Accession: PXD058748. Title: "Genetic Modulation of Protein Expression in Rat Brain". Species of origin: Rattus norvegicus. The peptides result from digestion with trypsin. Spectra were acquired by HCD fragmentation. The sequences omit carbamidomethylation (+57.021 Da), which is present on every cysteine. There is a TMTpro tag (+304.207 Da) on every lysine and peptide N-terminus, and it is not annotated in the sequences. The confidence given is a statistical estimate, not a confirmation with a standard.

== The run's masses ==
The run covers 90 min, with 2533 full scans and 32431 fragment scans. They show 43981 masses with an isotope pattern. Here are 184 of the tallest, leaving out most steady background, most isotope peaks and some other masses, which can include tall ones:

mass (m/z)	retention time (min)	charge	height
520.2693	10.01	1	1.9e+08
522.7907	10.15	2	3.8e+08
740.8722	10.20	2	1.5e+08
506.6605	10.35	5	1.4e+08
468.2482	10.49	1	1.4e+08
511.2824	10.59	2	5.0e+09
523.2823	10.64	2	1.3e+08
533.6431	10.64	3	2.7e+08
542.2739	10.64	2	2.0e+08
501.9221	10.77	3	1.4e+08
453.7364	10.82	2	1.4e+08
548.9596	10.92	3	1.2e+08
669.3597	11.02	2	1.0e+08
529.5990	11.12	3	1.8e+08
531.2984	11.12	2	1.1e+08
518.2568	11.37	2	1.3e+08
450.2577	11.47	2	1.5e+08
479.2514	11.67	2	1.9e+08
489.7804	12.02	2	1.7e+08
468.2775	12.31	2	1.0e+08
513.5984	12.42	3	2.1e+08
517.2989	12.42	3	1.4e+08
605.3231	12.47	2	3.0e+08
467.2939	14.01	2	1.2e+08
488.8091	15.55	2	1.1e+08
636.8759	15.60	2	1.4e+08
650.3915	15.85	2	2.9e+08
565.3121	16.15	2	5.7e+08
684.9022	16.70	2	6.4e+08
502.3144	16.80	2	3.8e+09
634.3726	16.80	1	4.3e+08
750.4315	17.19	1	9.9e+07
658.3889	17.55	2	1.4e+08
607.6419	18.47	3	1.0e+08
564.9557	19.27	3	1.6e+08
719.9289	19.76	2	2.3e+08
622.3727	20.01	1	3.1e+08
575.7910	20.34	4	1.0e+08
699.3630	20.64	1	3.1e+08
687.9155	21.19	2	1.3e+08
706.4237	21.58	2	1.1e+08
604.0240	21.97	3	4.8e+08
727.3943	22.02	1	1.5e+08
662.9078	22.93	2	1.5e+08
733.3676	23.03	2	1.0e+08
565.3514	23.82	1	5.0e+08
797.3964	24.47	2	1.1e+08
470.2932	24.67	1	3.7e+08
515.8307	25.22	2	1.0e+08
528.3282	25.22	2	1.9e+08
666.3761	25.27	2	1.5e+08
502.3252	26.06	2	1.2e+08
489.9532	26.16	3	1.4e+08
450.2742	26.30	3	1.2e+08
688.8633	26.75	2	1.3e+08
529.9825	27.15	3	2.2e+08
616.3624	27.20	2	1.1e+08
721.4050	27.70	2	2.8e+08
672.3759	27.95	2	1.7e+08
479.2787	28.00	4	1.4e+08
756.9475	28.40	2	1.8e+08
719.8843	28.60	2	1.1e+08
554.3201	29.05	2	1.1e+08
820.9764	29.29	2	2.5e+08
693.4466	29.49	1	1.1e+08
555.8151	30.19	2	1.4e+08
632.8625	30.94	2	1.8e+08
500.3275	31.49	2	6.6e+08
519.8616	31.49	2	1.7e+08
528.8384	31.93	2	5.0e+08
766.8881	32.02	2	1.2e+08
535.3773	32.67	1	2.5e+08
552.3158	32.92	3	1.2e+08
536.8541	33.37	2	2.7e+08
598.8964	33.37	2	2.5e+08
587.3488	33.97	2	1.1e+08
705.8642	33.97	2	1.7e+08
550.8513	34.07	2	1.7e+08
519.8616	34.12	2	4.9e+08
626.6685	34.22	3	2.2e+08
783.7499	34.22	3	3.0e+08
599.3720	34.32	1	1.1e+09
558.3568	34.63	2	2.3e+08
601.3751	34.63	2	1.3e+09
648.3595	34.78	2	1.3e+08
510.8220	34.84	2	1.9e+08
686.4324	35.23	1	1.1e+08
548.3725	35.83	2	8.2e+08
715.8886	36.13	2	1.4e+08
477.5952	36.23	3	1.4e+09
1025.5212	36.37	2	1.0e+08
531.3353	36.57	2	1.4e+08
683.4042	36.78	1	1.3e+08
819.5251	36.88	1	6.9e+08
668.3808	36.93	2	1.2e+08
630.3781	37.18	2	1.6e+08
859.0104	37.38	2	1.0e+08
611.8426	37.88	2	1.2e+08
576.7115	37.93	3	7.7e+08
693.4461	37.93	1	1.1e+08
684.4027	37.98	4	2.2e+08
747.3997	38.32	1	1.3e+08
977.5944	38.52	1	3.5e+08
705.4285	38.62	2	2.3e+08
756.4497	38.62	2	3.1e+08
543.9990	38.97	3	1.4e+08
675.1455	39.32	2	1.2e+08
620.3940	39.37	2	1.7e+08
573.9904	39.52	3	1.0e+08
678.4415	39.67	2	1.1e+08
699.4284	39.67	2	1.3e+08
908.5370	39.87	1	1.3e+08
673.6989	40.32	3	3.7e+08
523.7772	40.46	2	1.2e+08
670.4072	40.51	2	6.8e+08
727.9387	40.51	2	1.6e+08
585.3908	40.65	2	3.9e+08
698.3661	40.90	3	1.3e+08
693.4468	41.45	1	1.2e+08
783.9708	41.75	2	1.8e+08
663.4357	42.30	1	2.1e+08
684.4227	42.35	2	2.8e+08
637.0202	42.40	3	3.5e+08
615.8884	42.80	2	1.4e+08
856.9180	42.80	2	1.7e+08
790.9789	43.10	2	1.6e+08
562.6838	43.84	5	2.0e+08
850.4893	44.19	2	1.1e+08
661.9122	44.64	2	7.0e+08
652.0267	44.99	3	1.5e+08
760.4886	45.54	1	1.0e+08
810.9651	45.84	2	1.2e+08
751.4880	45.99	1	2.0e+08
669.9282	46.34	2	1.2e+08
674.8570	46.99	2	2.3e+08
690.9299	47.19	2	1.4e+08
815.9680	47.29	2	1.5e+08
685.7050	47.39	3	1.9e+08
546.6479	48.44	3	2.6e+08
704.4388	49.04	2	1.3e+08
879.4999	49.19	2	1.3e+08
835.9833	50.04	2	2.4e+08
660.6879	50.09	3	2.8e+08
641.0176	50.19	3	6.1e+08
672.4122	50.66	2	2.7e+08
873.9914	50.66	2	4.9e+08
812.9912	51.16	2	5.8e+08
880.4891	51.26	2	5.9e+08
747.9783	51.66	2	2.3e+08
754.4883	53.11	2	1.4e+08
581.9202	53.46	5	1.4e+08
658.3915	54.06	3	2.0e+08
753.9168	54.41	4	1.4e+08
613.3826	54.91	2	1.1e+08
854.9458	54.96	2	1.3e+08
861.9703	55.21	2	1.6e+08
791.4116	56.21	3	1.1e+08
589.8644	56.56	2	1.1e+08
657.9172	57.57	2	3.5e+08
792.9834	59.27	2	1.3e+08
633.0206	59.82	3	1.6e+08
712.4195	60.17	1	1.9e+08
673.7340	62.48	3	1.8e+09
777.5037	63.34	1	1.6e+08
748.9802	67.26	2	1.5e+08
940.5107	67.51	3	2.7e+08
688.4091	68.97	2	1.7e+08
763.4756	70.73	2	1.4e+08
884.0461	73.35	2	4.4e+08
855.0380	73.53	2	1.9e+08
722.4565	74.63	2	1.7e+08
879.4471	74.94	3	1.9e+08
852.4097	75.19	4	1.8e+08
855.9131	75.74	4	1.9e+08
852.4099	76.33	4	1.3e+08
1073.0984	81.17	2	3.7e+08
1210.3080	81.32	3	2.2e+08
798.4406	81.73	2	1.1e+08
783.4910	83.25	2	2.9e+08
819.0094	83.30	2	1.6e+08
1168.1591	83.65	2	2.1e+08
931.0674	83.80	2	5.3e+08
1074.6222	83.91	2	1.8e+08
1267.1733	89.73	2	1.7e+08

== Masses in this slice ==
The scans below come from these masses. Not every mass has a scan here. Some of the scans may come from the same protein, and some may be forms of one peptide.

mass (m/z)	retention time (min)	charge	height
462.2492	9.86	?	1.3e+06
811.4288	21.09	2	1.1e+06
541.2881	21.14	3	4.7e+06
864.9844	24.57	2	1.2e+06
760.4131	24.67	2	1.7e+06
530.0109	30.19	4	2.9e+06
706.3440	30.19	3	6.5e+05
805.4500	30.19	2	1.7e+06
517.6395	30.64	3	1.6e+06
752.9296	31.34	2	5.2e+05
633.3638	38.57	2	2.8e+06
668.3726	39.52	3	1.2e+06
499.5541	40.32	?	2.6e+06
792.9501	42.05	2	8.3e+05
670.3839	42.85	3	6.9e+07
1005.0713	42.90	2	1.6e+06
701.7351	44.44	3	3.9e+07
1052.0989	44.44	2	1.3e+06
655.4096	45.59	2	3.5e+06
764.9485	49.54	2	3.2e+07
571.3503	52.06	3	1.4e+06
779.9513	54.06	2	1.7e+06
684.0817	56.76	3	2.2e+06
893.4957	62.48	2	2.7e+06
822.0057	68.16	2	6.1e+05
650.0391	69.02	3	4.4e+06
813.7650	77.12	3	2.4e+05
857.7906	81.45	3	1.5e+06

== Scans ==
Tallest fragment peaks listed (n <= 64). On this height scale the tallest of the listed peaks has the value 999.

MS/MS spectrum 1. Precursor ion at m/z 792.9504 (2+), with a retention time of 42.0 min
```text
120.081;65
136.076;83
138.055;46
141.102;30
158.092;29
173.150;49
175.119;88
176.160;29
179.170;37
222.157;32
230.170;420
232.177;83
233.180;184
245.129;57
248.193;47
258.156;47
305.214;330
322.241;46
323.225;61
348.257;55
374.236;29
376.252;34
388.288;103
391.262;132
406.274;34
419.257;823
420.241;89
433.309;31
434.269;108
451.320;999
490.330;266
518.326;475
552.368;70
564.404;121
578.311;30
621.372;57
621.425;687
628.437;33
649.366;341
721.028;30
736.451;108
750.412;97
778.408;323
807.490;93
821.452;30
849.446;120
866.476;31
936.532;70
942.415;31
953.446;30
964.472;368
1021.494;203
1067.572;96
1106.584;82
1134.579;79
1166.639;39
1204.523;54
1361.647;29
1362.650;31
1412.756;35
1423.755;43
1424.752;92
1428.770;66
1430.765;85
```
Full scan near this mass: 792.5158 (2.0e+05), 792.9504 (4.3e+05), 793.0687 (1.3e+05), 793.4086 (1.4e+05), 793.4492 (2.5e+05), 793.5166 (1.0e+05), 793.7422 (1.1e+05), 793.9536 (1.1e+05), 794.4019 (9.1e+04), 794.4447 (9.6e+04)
Interpretation: NVMEADGIK
P(correct): 99%
Protein: Diacylglycerol kinase (Dgke, A0A096UWG9)
Peak labels:
305.214,cleaved tag
391.262,a1
419.257,b1
433.309,y1-H2O
451.320,y1
490.330,a2
518.326,b2
564.404,y2
621.372,a3
621.425,y3
649.366,b3
736.451,y4
750.412,a4
778.408,b4
807.490,y5
821.452,a5
849.446,b5
936.532,y6
964.472,b6
1021.494,b7
1067.572,y7
1106.584,a8
1134.579,b8
1166.639,y8

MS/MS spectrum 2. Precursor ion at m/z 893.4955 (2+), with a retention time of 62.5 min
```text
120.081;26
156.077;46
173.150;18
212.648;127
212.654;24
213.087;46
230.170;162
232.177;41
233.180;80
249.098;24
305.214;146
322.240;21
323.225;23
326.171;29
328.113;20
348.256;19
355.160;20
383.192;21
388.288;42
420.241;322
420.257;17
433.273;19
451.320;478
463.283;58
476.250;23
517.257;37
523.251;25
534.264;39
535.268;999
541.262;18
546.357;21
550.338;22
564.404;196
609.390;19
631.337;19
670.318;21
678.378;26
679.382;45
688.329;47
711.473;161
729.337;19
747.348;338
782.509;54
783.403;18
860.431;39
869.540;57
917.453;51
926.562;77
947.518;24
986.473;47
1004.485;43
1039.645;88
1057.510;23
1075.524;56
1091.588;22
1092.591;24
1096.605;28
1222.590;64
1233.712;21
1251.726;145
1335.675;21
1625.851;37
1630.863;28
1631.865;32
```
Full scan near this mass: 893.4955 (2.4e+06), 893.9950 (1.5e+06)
Interpretation: DDPDLGSAFLK
P(correct): 99%
Protein: ArfGAP with SH3 domain, ankyrin repeat and PH domain 2 (Asap2, A0A8I6GLF1)
Peak labels:
120.081,Imm-F
213.087,internal DP
305.214,cleaved tag
326.171,internal PDL
328.113,internal DPD
383.192,internal PDLG
420.241,b1
451.320,y1
517.257,b2-H2O
535.268,b2
541.262,internal PDLGSA
564.404,y2
711.473,y3
729.337,b4-H2O
747.348,b4
782.509,y4
860.431,b5
869.540,y5
917.453,b6
926.562,y6
986.473,b7-H2O
1004.485,b7
1039.645,y7
1057.510,b8-H2O
1075.524,b8
1222.590,b9
1233.712,y9-H2O
1251.726,y9
1335.675,b10

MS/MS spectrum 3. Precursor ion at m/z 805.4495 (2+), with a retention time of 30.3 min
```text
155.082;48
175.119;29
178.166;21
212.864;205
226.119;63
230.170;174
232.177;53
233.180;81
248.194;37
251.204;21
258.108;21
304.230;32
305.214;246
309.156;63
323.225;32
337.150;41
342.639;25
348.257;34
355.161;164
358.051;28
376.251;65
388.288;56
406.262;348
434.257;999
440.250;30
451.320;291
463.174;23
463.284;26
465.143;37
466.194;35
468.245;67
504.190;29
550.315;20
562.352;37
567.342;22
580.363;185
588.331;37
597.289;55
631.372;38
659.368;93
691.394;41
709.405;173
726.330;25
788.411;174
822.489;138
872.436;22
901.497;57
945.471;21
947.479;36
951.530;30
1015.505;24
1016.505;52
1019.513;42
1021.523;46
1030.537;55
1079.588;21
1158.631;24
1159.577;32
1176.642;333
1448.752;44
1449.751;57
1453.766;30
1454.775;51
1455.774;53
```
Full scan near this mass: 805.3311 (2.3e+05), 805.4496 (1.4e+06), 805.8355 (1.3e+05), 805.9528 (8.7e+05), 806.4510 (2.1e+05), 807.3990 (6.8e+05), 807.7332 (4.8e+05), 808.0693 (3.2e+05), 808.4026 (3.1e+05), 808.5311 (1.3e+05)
Interpretation: EPGAEIEEK
P(correct): 99%
Protein: Inositol hexakisphosphate and diphosphoinositol-pentakisphosphate kinase 1 (Ppip5k1, P0C644)
Peak labels:
155.082,internal PG
226.119,internal PGA
258.108,internal GAE
305.214,cleaved tag
355.161,internal PGAE
406.262,a1
434.257,b1
451.320,y1
468.245,internal PGAEI
562.352,y2-H2O
580.363,y2
588.331,b3
597.289,internal PGAEIE
631.372,a4
659.368,b4
691.394,y3-H2O
709.405,y3
788.411,b5
822.489,y4
901.497,b6
951.530,y5
1030.537,b7
1079.588,y7
1158.631,y8-H2O
1159.577,b8
1176.642,y8

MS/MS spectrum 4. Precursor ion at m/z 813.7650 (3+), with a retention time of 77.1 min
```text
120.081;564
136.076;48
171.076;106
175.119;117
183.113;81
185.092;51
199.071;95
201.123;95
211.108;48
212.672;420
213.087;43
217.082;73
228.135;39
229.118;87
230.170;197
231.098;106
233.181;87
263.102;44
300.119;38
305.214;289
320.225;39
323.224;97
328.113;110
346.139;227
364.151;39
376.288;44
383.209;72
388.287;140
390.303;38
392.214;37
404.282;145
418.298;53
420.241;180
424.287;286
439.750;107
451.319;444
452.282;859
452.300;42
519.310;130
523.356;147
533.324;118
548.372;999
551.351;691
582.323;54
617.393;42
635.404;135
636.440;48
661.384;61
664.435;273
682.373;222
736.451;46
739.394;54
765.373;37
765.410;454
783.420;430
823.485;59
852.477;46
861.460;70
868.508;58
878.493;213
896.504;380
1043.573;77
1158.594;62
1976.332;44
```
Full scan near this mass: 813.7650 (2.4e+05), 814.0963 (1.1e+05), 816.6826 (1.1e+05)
Interpretation: DVYTIFDTEVESTSPK
P(correct): 99%
Protein: Exocyst complex component (Exoc6b, A0ABK0M2U2)
Peak labels:
120.081,Imm-F
136.076,Imm-Y
185.092,internal SP
199.071,internal DT-H2O
201.123,internal EV-CO
211.108,internal EV-H2O
213.087,internal TE-H2O
217.082,internal DT
229.118,internal EV
231.098,internal TE
263.102,internal FD
305.214,cleaved tag
346.139,internal FDT-H2O
364.151,internal FDT
420.241,b1
451.319,y1
519.310,b2
548.372,y2
617.393,y3-H2O
635.404,y3
682.373,b3
736.451,y4
765.410,b4-H2O
783.420,b4
823.485,y5
868.508,a5
878.493,b5-H2O
896.504,b5
1043.573,b6
1158.594,b7

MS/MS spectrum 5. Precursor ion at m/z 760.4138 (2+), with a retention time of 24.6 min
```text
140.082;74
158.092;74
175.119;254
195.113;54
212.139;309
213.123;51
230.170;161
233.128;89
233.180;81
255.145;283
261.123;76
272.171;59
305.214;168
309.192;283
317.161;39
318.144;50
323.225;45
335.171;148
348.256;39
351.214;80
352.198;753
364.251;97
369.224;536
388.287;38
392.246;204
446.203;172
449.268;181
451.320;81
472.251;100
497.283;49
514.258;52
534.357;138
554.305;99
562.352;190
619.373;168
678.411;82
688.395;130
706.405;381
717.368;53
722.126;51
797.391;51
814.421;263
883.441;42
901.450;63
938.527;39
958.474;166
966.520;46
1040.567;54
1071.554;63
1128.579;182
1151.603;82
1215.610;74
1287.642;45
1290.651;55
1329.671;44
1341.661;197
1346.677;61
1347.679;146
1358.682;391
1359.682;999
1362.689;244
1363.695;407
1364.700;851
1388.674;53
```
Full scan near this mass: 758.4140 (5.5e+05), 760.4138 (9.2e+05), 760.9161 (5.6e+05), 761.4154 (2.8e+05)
Interpretation: SGLGSPYGQPPR
P(correct): 99%
Protein: PDZ and LIM domain protein 4 (Pdlim4, P36202)
Peak labels:
158.092,y1-NH3
175.119,y1
195.113,internal PP
233.128,internal PY-CO
255.145,y2-NH3
261.123,internal PY
272.171,y2
305.214,cleaved tag
318.144,internal PYG
351.214,y3-H2O
352.198,y3-NH3
364.251,a1
369.224,y3
392.246,b1
446.203,internal PYGQ
449.268,b2
497.283,y4
534.357,a3
554.305,y5
562.352,b3
619.373,b4
678.411,a5
688.395,b5-H2O
706.405,b5
717.368,y6
797.391,y7-NH3
814.421,y7
883.441,y8-H2O
901.450,y8
938.527,a7
958.474,y9
966.520,b7
1071.554,y10
1128.579,y11
1151.603,b9

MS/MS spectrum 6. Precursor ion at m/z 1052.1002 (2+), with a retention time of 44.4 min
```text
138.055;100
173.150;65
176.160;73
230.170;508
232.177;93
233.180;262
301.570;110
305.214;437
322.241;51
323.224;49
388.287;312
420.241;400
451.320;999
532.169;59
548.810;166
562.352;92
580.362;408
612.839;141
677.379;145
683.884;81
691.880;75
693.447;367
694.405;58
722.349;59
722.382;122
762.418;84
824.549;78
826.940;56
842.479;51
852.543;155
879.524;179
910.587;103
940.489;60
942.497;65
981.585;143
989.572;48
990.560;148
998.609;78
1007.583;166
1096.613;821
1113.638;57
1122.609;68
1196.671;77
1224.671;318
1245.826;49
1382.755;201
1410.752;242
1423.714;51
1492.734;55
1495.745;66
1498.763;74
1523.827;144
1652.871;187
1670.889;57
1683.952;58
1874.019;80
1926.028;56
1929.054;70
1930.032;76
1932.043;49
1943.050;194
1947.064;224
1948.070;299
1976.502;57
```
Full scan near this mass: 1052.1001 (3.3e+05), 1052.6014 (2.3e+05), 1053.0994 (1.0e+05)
Interpretation: DKEDQWLEK
P(correct): 99%
Protein: Neural cell adhesion molecule 2 (Ncam2, A0ABK0LEM6)
Peak labels:
305.214,cleaved tag
420.241,b1
451.320,y1
548.810,b4++
562.352,y2-H2O
580.362,y2
612.839,b5++
677.379,internal KED
693.447,y3
762.418,b7++
824.549,a2
826.940,b8++
842.479,y8++
852.543,b2
879.524,y4
981.585,b3
989.572,y5-H2O
990.560,y5-NH3
1007.583,y5
1096.613,b4
1122.609,y6
1196.671,a5
1224.671,b5
1382.755,a6
1410.752,b6
1523.827,b7
1652.871,b8
1683.952,y8

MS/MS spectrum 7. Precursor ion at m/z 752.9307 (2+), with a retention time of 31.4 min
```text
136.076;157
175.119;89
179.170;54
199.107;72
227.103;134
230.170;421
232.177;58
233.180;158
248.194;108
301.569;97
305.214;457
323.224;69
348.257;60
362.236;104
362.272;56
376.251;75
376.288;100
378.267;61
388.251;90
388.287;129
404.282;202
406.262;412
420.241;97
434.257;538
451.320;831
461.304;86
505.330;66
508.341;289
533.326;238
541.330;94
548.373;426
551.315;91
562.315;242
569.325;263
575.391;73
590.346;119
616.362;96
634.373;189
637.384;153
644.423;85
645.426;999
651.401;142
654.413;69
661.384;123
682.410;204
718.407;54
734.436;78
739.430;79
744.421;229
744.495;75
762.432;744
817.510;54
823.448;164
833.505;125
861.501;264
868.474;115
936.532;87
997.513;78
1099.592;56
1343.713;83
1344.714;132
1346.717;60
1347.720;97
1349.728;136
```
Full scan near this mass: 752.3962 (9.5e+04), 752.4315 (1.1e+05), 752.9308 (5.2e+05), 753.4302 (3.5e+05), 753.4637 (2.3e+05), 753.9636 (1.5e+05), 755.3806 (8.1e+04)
Interpretation: TYLGEEGK
P(correct): 99%
Protein: N-terminal Xaa-Pro-Lys N-methyltransferase 1 (Ntmt1, Q5BJX0)
Peak labels:
136.076,Imm-Y
305.214,cleaved tag
378.267,a1
406.262,b1
451.320,y1
508.341,y2
541.330,a2
551.315,b2-H2O
569.325,b2
637.384,y3
654.413,a3
682.410,b3
739.430,b4
744.421,prec-NH3++
823.448,y5
868.474,b5
936.532,y6
997.513,b6
1099.592,y7

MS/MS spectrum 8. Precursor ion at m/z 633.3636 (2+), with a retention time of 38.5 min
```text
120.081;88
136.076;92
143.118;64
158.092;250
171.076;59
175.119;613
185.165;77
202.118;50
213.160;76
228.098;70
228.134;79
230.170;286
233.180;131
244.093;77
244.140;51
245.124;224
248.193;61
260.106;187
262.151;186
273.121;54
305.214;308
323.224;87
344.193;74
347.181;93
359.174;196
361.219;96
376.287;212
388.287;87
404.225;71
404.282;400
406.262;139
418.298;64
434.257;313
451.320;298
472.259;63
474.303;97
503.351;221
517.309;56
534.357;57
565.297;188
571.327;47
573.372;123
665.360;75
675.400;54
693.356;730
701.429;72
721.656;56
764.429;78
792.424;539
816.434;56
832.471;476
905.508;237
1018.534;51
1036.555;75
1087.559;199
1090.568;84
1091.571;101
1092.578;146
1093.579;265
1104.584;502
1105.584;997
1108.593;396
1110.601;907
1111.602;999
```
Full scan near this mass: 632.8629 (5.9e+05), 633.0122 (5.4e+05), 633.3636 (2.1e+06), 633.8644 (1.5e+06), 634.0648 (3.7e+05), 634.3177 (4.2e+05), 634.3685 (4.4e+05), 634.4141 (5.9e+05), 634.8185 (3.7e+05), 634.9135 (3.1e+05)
Interpretation: EMQVLVSR
P(correct): 99%
Protein: Bcl-2-like protein 1 (Bcl2l1, P53563)
Peak labels:
158.092,y1-NH3
175.119,y1
244.140,y2-H2O
245.124,y2-NH3
262.151,y2
305.214,cleaved tag
344.193,y3-NH3
359.174,internal MQV
361.219,y3
406.262,a1
434.257,b1
472.259,internal MQVL
474.303,y4
565.297,b2
573.372,y5
665.360,a3
693.356,b3
701.429,y6
764.429,a4
792.424,b4
832.471,y7
905.508,b5

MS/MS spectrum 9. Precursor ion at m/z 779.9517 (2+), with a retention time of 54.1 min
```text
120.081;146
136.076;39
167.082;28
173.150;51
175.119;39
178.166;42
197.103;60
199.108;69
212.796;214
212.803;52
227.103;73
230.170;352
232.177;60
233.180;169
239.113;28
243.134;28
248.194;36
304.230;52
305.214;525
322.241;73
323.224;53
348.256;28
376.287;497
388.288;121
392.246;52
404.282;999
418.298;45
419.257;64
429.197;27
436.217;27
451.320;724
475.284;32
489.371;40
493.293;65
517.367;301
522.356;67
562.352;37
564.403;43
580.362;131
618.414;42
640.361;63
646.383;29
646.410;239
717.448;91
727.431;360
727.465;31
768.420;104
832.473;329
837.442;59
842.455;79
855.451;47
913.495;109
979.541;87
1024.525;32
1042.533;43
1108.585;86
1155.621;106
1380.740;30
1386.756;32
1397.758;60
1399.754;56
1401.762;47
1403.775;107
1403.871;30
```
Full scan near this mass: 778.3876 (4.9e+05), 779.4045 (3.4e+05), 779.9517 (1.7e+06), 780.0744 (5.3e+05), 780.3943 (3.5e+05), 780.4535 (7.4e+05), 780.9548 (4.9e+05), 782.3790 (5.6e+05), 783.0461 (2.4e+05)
Interpretation: VIEADFEK
P(correct): 99%
Protein: Zinc transporter ZIP3 (Slc39a3, Q5U1X7)
Peak labels:
120.081,Imm-F
243.134,internal IE
305.214,cleaved tag
376.287,a1
404.282,b1
429.197,internal IEAD
451.320,y1
489.371,a2
517.367,b2
562.352,y2-H2O
580.362,y2
618.414,a3
646.410,b3
717.448,b4
727.431,y3
832.473,b5
842.455,y4
913.495,y5
979.541,b6
1024.525,y6-H2O
1042.533,y6
1108.585,b7
1155.621,y7

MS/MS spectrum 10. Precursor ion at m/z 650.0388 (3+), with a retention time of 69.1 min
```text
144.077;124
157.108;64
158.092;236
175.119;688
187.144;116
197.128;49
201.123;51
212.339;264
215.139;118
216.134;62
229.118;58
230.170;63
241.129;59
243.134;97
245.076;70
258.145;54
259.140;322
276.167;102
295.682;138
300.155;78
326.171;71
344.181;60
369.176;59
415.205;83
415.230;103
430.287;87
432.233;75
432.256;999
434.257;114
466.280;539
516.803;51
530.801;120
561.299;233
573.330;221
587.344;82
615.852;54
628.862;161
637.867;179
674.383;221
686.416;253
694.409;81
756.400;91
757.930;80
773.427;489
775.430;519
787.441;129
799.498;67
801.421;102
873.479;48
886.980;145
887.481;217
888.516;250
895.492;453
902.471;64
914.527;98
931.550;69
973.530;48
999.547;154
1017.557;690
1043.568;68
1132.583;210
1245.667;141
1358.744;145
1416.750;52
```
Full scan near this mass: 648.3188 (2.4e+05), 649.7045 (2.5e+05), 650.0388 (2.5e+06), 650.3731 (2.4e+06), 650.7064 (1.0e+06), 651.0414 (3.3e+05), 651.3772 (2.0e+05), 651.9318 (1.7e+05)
Interpretation: ERLLDELTLEGVTR
P(correct): 99%
Protein: NAD-dependent protein deacetylase sirtuin-2 (Sirt2, Q5RJQ4)
Peak labels:
157.108,y1-H2O
158.092,y1-NH3
175.119,y1
187.144,internal LT-CO
197.128,internal LT-H2O
201.123,internal VT
215.139,internal LT
229.118,internal LD
243.134,internal EL
245.076,internal DE
258.145,internal GVT
259.140,y2-NH3
276.167,y2
295.682,b2++
300.155,internal LEG
326.171,internal ELT-H2O
344.181,internal ELT
415.230,y4-NH3
432.256,y4
434.257,b1
466.280,b5++
530.801,b6++
561.299,y5
573.330,b2-NH3
587.344,b7++
628.862,b8-H2O++
637.867,b8++
674.383,y6
686.416,b3-NH3
694.409,b9++
757.930,y13++
775.430,y7
787.441,b11++
799.498,b4-NH3
888.516,y8
914.527,b5-NH3
931.550,b5
999.547,y9-H2O
1017.557,y9
1043.568,b6-NH3
1132.583,y10
1245.667,y11
1358.744,y12

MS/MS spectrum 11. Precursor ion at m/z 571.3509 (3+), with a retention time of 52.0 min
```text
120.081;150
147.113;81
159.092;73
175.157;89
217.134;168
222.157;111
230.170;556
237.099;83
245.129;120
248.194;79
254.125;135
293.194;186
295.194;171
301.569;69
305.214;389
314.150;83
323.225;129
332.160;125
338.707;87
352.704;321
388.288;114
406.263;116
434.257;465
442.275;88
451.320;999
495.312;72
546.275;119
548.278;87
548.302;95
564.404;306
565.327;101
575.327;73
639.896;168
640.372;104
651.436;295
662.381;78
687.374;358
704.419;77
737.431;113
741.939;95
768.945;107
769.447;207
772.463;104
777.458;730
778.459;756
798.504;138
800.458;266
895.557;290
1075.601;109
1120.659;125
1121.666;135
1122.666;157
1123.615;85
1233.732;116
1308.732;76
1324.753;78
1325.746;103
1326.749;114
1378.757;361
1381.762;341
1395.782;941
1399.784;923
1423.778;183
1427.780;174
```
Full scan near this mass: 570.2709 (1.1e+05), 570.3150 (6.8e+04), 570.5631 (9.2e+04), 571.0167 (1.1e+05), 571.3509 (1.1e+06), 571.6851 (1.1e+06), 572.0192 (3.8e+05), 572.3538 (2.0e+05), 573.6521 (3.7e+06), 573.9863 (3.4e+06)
Interpretation: ENRLPFSIK
P(correct): 99%
Protein: Ankyrin-3 (Ank3, O70511)
Peak labels:
120.081,Imm-F
305.214,cleaved tag
314.150,internal PFS-H2O
332.160,internal PFS
352.704,b3++
406.263,a1
434.257,b1
451.320,y1
548.302,b2
564.404,y2
639.896,y8++
651.436,y3
687.374,b3-NH3
798.504,y4
800.458,b4-NH3
895.557,y5

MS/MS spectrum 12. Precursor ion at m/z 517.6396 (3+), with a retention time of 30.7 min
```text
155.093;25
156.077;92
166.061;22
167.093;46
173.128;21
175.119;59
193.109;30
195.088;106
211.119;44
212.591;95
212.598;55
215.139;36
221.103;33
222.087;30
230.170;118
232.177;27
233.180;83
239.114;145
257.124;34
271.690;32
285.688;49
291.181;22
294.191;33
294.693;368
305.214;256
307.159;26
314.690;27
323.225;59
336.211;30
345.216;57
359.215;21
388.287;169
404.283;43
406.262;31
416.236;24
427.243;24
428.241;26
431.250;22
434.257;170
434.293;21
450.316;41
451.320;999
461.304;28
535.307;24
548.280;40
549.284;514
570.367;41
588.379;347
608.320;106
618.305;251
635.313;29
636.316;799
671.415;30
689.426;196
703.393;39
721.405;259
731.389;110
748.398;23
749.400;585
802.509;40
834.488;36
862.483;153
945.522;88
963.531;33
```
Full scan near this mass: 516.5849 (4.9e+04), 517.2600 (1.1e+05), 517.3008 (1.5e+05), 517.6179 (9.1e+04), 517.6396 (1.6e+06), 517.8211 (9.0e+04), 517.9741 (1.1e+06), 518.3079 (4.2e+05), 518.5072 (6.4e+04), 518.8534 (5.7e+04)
Interpretation: EDSLLTHK
P(correct): 99%
Protein: Band 4.1-like protein 5 (Epb41l5, Q5FVG2)
Peak labels:
211.119,internal TH-CO
215.139,internal LT
221.103,internal TH-H2O
239.114,internal TH
294.693,y2++
305.214,cleaved tag
336.211,y3-H2O++
345.216,y3++
406.262,a1
434.257,b1
434.293,y1-NH3
451.320,y1
549.284,b2
570.367,y2-H2O
588.379,y2
608.320,a3
618.305,b3-H2O
636.316,b3
671.415,y3-H2O
689.426,y3
721.405,a4
731.389,b4-H2O
749.400,b4
802.509,y4
834.488,a5
862.483,b5
945.522,b6-H2O
963.531,b6

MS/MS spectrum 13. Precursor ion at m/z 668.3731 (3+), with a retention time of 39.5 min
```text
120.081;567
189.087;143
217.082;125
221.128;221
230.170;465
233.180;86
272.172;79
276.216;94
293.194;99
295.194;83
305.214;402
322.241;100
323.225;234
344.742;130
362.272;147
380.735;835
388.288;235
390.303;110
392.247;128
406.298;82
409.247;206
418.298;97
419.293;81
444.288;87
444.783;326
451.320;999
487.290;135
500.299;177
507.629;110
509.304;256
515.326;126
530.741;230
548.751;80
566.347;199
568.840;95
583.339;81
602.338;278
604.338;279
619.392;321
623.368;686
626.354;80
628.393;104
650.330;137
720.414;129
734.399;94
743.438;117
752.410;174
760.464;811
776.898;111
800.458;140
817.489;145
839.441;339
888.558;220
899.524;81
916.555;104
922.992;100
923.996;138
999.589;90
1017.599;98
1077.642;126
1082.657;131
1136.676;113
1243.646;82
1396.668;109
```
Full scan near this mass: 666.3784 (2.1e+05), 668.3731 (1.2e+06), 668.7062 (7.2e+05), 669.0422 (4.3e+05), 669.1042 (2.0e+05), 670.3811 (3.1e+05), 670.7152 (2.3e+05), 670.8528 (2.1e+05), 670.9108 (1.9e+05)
Interpretation: RAIDGVTFSEGDK
P(correct): 99%
Protein: Neural cell adhesion molecule 2 (Ncam2, A0ABK0LEM6)
Peak labels:
120.081,Imm-F
189.087,internal SE-CO
217.082,internal SE
305.214,cleaved tag
323.225,b3++
380.735,b4++
409.247,b5++
451.320,y1
500.299,b7-H2O++
509.304,b7++
515.326,b2-NH3
566.347,y2
623.368,y3
626.354,b9++
734.399,y4-H2O
743.438,b4-NH3
752.410,y4
760.464,b4
776.898,b12++
800.458,b5-NH3
817.489,b5
839.441,y5
888.558,a6
899.524,b6-NH3
916.555,b6
999.589,b7-H2O
1017.599,b7
1243.646,y9

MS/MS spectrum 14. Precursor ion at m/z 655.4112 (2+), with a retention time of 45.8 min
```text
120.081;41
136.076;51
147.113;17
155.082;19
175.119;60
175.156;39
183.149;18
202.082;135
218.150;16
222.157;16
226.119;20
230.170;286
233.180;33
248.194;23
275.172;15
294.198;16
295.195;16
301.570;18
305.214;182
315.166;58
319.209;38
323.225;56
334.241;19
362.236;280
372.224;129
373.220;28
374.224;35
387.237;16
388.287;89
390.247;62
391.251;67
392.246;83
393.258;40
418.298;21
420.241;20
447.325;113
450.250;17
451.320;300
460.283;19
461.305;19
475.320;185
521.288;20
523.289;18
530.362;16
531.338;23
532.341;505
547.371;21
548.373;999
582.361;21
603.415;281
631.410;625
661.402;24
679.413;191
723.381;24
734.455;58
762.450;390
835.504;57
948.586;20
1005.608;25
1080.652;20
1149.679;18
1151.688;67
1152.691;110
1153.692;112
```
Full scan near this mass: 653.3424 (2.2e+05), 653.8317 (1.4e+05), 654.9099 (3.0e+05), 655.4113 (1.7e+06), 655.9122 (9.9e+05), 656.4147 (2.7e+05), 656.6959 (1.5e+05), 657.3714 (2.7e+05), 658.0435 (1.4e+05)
Interpretation: GLGVMPK
P(correct): 99%
Protein: Coronin (Coro2b, F1LMV9)
Peak labels:
305.214,cleaved tag
334.241,a1
362.236,b1
447.325,a2
451.320,y1
475.320,b2
530.362,y2-H2O
532.341,b3
548.373,y2
603.415,a4
631.410,b4
661.402,y3-H2O
679.413,y3
734.455,a5
762.450,b5
835.504,y5
948.586,y6

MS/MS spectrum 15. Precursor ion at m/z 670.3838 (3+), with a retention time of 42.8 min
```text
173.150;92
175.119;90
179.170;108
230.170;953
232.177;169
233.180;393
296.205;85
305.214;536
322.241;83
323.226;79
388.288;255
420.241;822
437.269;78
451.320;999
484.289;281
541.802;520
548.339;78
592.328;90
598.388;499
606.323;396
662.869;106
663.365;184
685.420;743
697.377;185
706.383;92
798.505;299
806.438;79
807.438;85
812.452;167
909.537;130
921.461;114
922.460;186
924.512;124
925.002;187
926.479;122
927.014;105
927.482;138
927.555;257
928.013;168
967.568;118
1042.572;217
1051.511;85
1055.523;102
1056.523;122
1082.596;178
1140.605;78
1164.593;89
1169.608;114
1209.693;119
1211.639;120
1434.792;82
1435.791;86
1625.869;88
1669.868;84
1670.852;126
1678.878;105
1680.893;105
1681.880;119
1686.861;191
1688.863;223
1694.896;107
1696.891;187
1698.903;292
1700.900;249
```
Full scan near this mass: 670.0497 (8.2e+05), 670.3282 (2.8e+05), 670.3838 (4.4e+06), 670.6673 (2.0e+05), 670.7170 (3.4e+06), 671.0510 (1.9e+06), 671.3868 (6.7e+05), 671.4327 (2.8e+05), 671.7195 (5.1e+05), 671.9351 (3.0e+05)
Interpretation: DKDDELSFK
P(correct): 99%
Protein: Abl interactor 1 (Abi1, Q9QZM5)
Peak labels:
305.214,cleaved tag
420.241,b1
451.320,y1
484.289,b3++
541.802,b4++
548.339,internal KD
598.388,y2
606.323,b5++
662.869,b6++
663.365,internal KDD
685.420,y3
697.377,b7-H2O++
706.383,b7++
798.505,y4
909.537,y5-H2O
927.555,y5
967.568,b3
1042.572,y6
1082.596,b4
1211.639,b5

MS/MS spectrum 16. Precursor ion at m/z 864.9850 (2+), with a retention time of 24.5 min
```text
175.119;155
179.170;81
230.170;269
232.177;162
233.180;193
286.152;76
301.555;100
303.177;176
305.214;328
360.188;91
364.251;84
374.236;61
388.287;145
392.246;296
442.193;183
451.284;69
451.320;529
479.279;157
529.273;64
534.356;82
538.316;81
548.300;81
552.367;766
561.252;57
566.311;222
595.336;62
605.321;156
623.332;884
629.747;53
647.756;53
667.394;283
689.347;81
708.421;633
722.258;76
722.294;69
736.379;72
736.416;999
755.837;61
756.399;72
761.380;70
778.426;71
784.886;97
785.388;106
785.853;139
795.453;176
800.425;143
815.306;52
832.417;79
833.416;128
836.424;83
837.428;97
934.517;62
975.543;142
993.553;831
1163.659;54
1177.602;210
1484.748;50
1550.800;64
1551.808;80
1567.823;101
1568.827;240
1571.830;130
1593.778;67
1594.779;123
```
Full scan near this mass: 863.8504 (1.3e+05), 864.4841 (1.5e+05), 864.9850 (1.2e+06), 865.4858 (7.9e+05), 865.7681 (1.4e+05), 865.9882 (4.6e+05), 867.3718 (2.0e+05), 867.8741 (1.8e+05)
Interpretation: SSSGLPTQDTK
P(correct): 99%
Protein: Protein ZNF365 (Znf365, Q5PQS2)
Peak labels:
305.214,cleaved tag
364.251,a1
392.246,b1
442.193,internal PTQD
451.284,a2
451.320,y1
479.279,b2
534.356,y2-H2O
538.316,a3
548.300,b3-H2O
552.367,y2
566.311,b3
595.336,a4
605.321,b4-H2O
623.332,b4
667.394,y3
708.421,a5
736.416,b5
778.426,y4-NH3
795.453,y4
934.517,b7
975.543,y6-H2O
993.553,y6
1163.659,y8
1177.602,b9

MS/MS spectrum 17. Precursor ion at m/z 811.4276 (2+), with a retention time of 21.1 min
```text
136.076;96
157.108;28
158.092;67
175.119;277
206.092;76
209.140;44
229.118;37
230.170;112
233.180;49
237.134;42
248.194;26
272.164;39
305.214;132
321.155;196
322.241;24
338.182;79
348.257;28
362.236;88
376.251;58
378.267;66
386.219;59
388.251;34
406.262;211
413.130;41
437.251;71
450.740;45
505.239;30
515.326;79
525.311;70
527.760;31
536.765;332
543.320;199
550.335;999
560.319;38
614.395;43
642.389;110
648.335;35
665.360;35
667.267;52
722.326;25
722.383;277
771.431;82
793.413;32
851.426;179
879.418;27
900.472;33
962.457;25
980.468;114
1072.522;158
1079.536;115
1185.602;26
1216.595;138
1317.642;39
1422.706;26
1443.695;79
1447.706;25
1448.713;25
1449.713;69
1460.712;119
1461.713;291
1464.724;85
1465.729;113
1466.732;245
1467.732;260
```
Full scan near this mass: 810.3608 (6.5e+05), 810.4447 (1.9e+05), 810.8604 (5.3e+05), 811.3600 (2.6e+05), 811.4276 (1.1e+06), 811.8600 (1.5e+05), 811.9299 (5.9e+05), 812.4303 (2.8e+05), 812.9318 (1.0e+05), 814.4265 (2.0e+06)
Interpretation: THVEEGDIVYR
P(correct): 99%
Protein: Volume-regulated anion channel subunit LRRC8A (Lrrc8a, Q4V8I7)
Peak labels:
136.076,Imm-Y
157.108,y1-H2O
158.092,y1-NH3
175.119,y1
209.140,internal HV-CO
229.118,internal VE
237.134,internal HV
305.214,cleaved tag
321.155,y2-NH3
338.182,y2
378.267,a1
406.262,b1
437.251,y3
450.740,b5++
515.326,a2
525.311,b2-H2O
527.760,b7-H2O++
536.765,b7++
543.320,b2
550.335,y4
614.395,a3
642.389,b3
648.335,y5-NH3
665.360,y5
722.383,y6
771.431,b4
851.426,y7
900.472,b5
962.457,y8-H2O
980.468,y8
1072.522,b7
1079.536,y9
1185.602,b8
1216.595,y10

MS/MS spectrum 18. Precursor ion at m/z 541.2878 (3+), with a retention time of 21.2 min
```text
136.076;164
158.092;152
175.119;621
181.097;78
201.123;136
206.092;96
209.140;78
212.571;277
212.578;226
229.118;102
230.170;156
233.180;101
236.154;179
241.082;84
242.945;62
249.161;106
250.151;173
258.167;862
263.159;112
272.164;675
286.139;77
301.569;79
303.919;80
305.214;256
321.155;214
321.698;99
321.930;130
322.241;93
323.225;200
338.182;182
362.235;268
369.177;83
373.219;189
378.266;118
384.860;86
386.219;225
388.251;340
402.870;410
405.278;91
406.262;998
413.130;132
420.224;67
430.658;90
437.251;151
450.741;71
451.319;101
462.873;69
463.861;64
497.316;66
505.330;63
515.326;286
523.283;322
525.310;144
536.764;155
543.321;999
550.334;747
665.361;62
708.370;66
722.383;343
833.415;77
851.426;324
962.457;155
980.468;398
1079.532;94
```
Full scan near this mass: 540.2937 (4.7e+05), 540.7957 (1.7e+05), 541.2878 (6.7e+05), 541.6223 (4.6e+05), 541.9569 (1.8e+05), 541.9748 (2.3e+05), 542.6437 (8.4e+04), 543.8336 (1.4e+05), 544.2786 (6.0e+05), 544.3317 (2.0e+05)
The same neutral mass as scan 17, in a different charge state and at about the same time. Shared peaks include scan 17's y2, y3, y4, y5, y6, y7, y8 and y9.
Interpretation: THVEEGDIVYR
P(correct): 99%
Protein: Volume-regulated anion channel subunit LRRC8A (Lrrc8a, Q4V8I7)
Peak labels:
136.076,Imm-Y
158.092,y1-NH3
175.119,y1
201.123,internal VE-CO
229.118,internal VE
263.159,b2-H2O++
272.164,b2++
286.139,internal GDI
305.214,cleaved tag
321.155,y2-NH3
321.698,b3++
338.182,y2
378.266,a1
386.219,b4++
406.262,b1
420.224,y3-NH3
437.251,y3
450.741,b5++
515.326,a2
525.310,b2-H2O
536.764,b7++
543.321,b2
550.334,y4
665.361,y5
722.383,y6
833.415,y7-H2O
851.426,y7
962.457,y8-H2O
980.468,y8
1079.532,y9

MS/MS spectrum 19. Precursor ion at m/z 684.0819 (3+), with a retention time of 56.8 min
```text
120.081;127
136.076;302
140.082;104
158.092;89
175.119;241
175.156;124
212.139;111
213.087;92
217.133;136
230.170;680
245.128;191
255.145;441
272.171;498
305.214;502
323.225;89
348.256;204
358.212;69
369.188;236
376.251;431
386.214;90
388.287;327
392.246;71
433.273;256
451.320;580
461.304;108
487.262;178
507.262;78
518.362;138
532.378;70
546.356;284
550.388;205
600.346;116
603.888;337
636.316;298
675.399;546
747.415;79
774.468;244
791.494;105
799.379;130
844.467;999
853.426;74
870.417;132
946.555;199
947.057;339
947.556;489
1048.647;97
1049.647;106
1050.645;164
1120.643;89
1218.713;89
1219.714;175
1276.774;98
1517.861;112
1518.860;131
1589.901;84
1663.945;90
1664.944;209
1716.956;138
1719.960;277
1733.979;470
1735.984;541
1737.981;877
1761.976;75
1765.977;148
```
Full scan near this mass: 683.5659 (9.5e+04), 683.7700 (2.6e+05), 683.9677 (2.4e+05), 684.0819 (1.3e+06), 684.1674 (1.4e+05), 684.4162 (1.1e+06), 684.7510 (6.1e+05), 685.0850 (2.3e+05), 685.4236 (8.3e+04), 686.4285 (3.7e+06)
Interpretation: AGLEVKPFITNPR
P(correct): 99%
Protein: Aspartoacylase (Aspa, Q9R1T5)
Peak labels:
120.081,Imm-F
158.092,y1-NH3
175.119,y1
255.145,y2-NH3
272.171,y2
305.214,cleaved tag
348.256,a1
358.212,internal PFI
369.188,y3-NH3
376.251,b1
386.214,y3
433.273,b2
487.262,y4
518.362,a3
546.356,b3
600.346,y5
603.888,b6++
675.399,b4
747.415,y6
774.468,b5
844.467,y7
1276.774,y8

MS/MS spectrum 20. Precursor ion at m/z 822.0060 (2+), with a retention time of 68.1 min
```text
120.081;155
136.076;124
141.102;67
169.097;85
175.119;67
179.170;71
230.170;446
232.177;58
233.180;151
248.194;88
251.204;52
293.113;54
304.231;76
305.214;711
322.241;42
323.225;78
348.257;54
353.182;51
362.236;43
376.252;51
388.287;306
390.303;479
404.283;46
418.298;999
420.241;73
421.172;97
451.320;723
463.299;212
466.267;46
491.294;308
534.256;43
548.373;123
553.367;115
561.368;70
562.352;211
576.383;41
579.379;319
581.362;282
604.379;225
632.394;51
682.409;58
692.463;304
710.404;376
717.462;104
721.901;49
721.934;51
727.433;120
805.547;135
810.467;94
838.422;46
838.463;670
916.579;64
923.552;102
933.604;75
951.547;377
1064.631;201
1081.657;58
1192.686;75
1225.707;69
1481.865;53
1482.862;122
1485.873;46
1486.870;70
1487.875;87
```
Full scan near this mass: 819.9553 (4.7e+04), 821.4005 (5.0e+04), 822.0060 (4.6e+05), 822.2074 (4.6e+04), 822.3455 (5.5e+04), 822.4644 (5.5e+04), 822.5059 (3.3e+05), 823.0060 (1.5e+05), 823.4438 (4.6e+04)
Interpretation: LYEQLLQK
P(correct): 99%
Protein: DDHD domain containing 1 (Ddhd1, A0A8I5ZSB2)
Peak labels:
136.076,Imm-Y
293.113,internal YE
305.214,cleaved tag
390.303,a1
418.298,b1
421.172,internal YEQ
451.320,y1
534.256,internal YEQL
553.367,a2
561.368,y2-H2O
562.352,y2-NH3
579.379,y2
581.362,b2
682.409,a3
692.463,y3
710.404,b3
805.547,y4
810.467,a4
838.463,b4
916.579,y5-NH3
923.552,a5
933.604,y5
951.547,b5
1064.631,b6
1192.686,b7
1225.707,y7

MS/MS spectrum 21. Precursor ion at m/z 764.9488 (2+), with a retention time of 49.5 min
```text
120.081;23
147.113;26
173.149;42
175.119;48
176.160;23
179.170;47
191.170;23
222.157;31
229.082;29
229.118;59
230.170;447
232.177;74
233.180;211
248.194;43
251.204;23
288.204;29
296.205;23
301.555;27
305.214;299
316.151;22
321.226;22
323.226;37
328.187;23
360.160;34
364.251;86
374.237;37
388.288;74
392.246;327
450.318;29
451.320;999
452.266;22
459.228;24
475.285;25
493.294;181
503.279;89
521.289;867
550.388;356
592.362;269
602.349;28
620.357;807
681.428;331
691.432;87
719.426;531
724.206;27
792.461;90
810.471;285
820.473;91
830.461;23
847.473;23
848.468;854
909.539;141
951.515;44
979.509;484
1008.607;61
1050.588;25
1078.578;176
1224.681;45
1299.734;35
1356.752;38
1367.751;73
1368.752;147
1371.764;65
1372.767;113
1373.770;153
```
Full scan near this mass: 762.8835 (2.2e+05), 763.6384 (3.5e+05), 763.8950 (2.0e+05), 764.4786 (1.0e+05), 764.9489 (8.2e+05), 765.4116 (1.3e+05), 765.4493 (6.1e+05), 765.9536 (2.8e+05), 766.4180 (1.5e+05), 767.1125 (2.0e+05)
Interpretation: SEVVEMVK
P(correct): 99%
Protein: Phospholipid-transporting ATPase (Atp8a1, A0A8I5ZKC1)
Peak labels:
229.118,internal EV
305.214,cleaved tag
328.187,internal EVV
360.160,internal VEM
364.251,a1
392.246,b1
451.320,y1
459.228,internal VVEM
493.294,a2
503.279,b2-H2O
521.289,b2
550.388,y2
592.362,a3
602.349,b3-H2O
620.357,b3
681.428,y3
691.432,a4
719.426,b4
792.461,y4-H2O
810.471,y4
820.473,a5
830.461,b5-H2O
848.468,b5
909.539,y5
951.515,a6
979.509,b6
1008.607,y6
1050.588,a7
1078.578,b7

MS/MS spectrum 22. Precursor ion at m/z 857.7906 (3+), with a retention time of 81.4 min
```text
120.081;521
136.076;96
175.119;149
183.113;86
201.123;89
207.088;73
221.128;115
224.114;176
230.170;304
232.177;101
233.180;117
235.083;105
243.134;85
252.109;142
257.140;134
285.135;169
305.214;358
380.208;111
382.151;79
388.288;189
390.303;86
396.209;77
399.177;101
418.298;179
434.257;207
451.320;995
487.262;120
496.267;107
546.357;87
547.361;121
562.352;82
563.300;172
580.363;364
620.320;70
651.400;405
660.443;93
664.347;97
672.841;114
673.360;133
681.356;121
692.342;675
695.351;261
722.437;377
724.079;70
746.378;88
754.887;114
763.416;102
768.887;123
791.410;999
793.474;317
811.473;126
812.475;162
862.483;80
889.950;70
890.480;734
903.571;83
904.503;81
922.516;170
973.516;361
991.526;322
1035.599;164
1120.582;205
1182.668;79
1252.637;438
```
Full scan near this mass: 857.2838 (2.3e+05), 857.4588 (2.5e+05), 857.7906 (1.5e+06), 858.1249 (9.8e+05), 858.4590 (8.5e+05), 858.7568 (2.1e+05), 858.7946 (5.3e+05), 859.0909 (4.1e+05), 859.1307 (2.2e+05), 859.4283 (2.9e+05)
Interpretation: EEEVVTFNHFLEAAAEK
P(correct): 99%
Protein: Protein ZNF365 (Znf365, Q5PQS2)
Peak labels:
120.081,Imm-F
183.113,internal VT-H2O
201.123,internal VT
224.114,internal NH-CO
243.134,internal LE
252.109,internal NH
257.140,internal HF-CO
285.135,internal HF
305.214,cleaved tag
399.177,internal FNH
434.257,b1
451.320,y1
562.352,y2-H2O
563.300,b2
580.363,y2
651.400,y3
664.347,a3
692.342,b3
695.351,b9++
722.437,y4
763.416,a4
768.887,b10++
791.410,b4
793.474,y5
862.483,a5
889.950,b12++
890.480,b5
904.503,y6-H2O
922.516,y6
973.516,b6-H2O
991.526,b6
1035.599,y7
1120.582,b7-H2O
1182.668,y8
1252.637,b8

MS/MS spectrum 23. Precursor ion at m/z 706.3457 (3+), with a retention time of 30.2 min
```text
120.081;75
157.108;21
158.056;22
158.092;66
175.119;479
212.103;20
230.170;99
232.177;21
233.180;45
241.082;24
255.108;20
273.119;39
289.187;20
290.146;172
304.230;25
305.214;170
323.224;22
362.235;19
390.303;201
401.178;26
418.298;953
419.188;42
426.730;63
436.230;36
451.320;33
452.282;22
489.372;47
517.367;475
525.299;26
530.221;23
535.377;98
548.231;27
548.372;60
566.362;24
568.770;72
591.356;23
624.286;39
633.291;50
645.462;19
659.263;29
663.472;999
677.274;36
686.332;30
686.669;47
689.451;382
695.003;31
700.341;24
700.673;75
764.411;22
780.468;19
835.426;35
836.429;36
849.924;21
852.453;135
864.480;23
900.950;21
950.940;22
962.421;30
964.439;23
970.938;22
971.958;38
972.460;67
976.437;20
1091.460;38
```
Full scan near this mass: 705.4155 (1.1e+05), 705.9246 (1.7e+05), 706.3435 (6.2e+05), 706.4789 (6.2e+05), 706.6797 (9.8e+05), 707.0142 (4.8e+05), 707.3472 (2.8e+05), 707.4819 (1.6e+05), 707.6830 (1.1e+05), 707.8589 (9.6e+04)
Interpretation: FREDEGFVREEEDR
P(correct): 99%
Protein: Potassium voltage-gated channel subfamily A member 4 (Kcna4, P15385)
Peak labels:
120.081,Imm-F
157.108,y1-H2O
158.092,y1-NH3
175.119,y1
273.119,y2-NH3
290.146,y2
305.214,cleaved tag
401.178,y3-H2O
419.188,y3
426.730,b4++
452.282,b1
530.221,y4-H2O
548.231,y4
568.770,y9++
591.356,b2-NH3
624.286,y10-H2O++
633.291,y10++
659.263,y5-H2O
677.274,y5
700.341,prec-H2O+++
700.673,prec-NH3+++
835.426,b4-NH3
836.429,b4-NH3 isotope
849.924,b11++
852.453,b4
971.958,b13++
972.460,b13++ isotope

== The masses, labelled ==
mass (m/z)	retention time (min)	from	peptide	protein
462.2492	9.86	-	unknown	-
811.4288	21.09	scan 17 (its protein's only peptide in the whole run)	THVEEGDIVYR	Lrrc8a (rests on one peptide)
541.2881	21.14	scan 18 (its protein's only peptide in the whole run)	THVEEGDIVYR	Lrrc8a (rests on one peptide)
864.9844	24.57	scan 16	SSSGLPTQDTK	Znf365
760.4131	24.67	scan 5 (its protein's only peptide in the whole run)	SGLGSPYGQPPR	Pdlim4 (rests on one peptide)
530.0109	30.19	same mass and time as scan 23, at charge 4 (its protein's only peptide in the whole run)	FREDEGFVREEEDR	Kcna4 (rests on one peptide)
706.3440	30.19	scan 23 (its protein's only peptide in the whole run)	FREDEGFVREEEDR	Kcna4 (rests on one peptide)
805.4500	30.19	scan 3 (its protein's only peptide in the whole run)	EPGAEIEEK	Ppip5k1 (rests on one peptide)
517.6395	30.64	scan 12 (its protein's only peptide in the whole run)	EDSLLTHK	Epb41l5 (rests on one peptide)
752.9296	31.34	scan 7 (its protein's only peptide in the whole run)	TYLGEEGK	Ntmt1 (rests on one peptide)
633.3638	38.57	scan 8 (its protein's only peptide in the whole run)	EMQVLVSR	Bcl2l1 (rests on one peptide)
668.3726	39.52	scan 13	RAIDGVTFSEGDK	Ncam2
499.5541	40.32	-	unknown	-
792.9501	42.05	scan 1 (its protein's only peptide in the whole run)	NVMEADGIK	Dgke (rests on one peptide)
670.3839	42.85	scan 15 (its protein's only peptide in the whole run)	DKDDELSFK	Abi1 (rests on one peptide)
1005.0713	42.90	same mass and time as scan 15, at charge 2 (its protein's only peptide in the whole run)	DKDDELSFK	Abi1 (rests on one peptide)
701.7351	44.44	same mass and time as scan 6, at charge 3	DKEDQWLEK	Ncam2
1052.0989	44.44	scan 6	DKEDQWLEK	Ncam2
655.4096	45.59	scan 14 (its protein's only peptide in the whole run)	GLGVMPK	Coro2b (rests on one peptide)
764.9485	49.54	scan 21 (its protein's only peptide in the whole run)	SEVVEMVK	Atp8a1 (rests on one peptide)
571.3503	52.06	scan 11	ENRLPFSIK	Ank3
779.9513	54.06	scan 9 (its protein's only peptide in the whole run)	VIEADFEK	Slc39a3 (rests on one peptide)
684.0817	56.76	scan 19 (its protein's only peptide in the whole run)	AGLEVKPFITNPR	Aspa (rests on one peptide)
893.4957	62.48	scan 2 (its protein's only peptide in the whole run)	DDPDLGSAFLK	Asap2 (rests on one peptide)
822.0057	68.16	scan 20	LYEQLLQK	Ddhd1
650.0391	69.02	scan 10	ERLLDELTLEGVTR	Sirt2
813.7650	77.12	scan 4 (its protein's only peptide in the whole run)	DVYTIFDTEVESTSPK	Exoc6b (rests on one peptide)
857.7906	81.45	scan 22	EEEVVTFNHFLEAAAEK	Znf365

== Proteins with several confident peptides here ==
- Scans 6 and 13: 2 peptides of Neural cell adhesion molecule 2 (Ncam2, A0ABK0LEM6). These scans cover residues 336-348 and 634-642 of its 837 residues.
- Scans 16 and 22: 2 peptides of Protein ZNF365 (Znf365, Q5PQS2). These scans cover residues 145-155 and 248-264 of its 408 residues.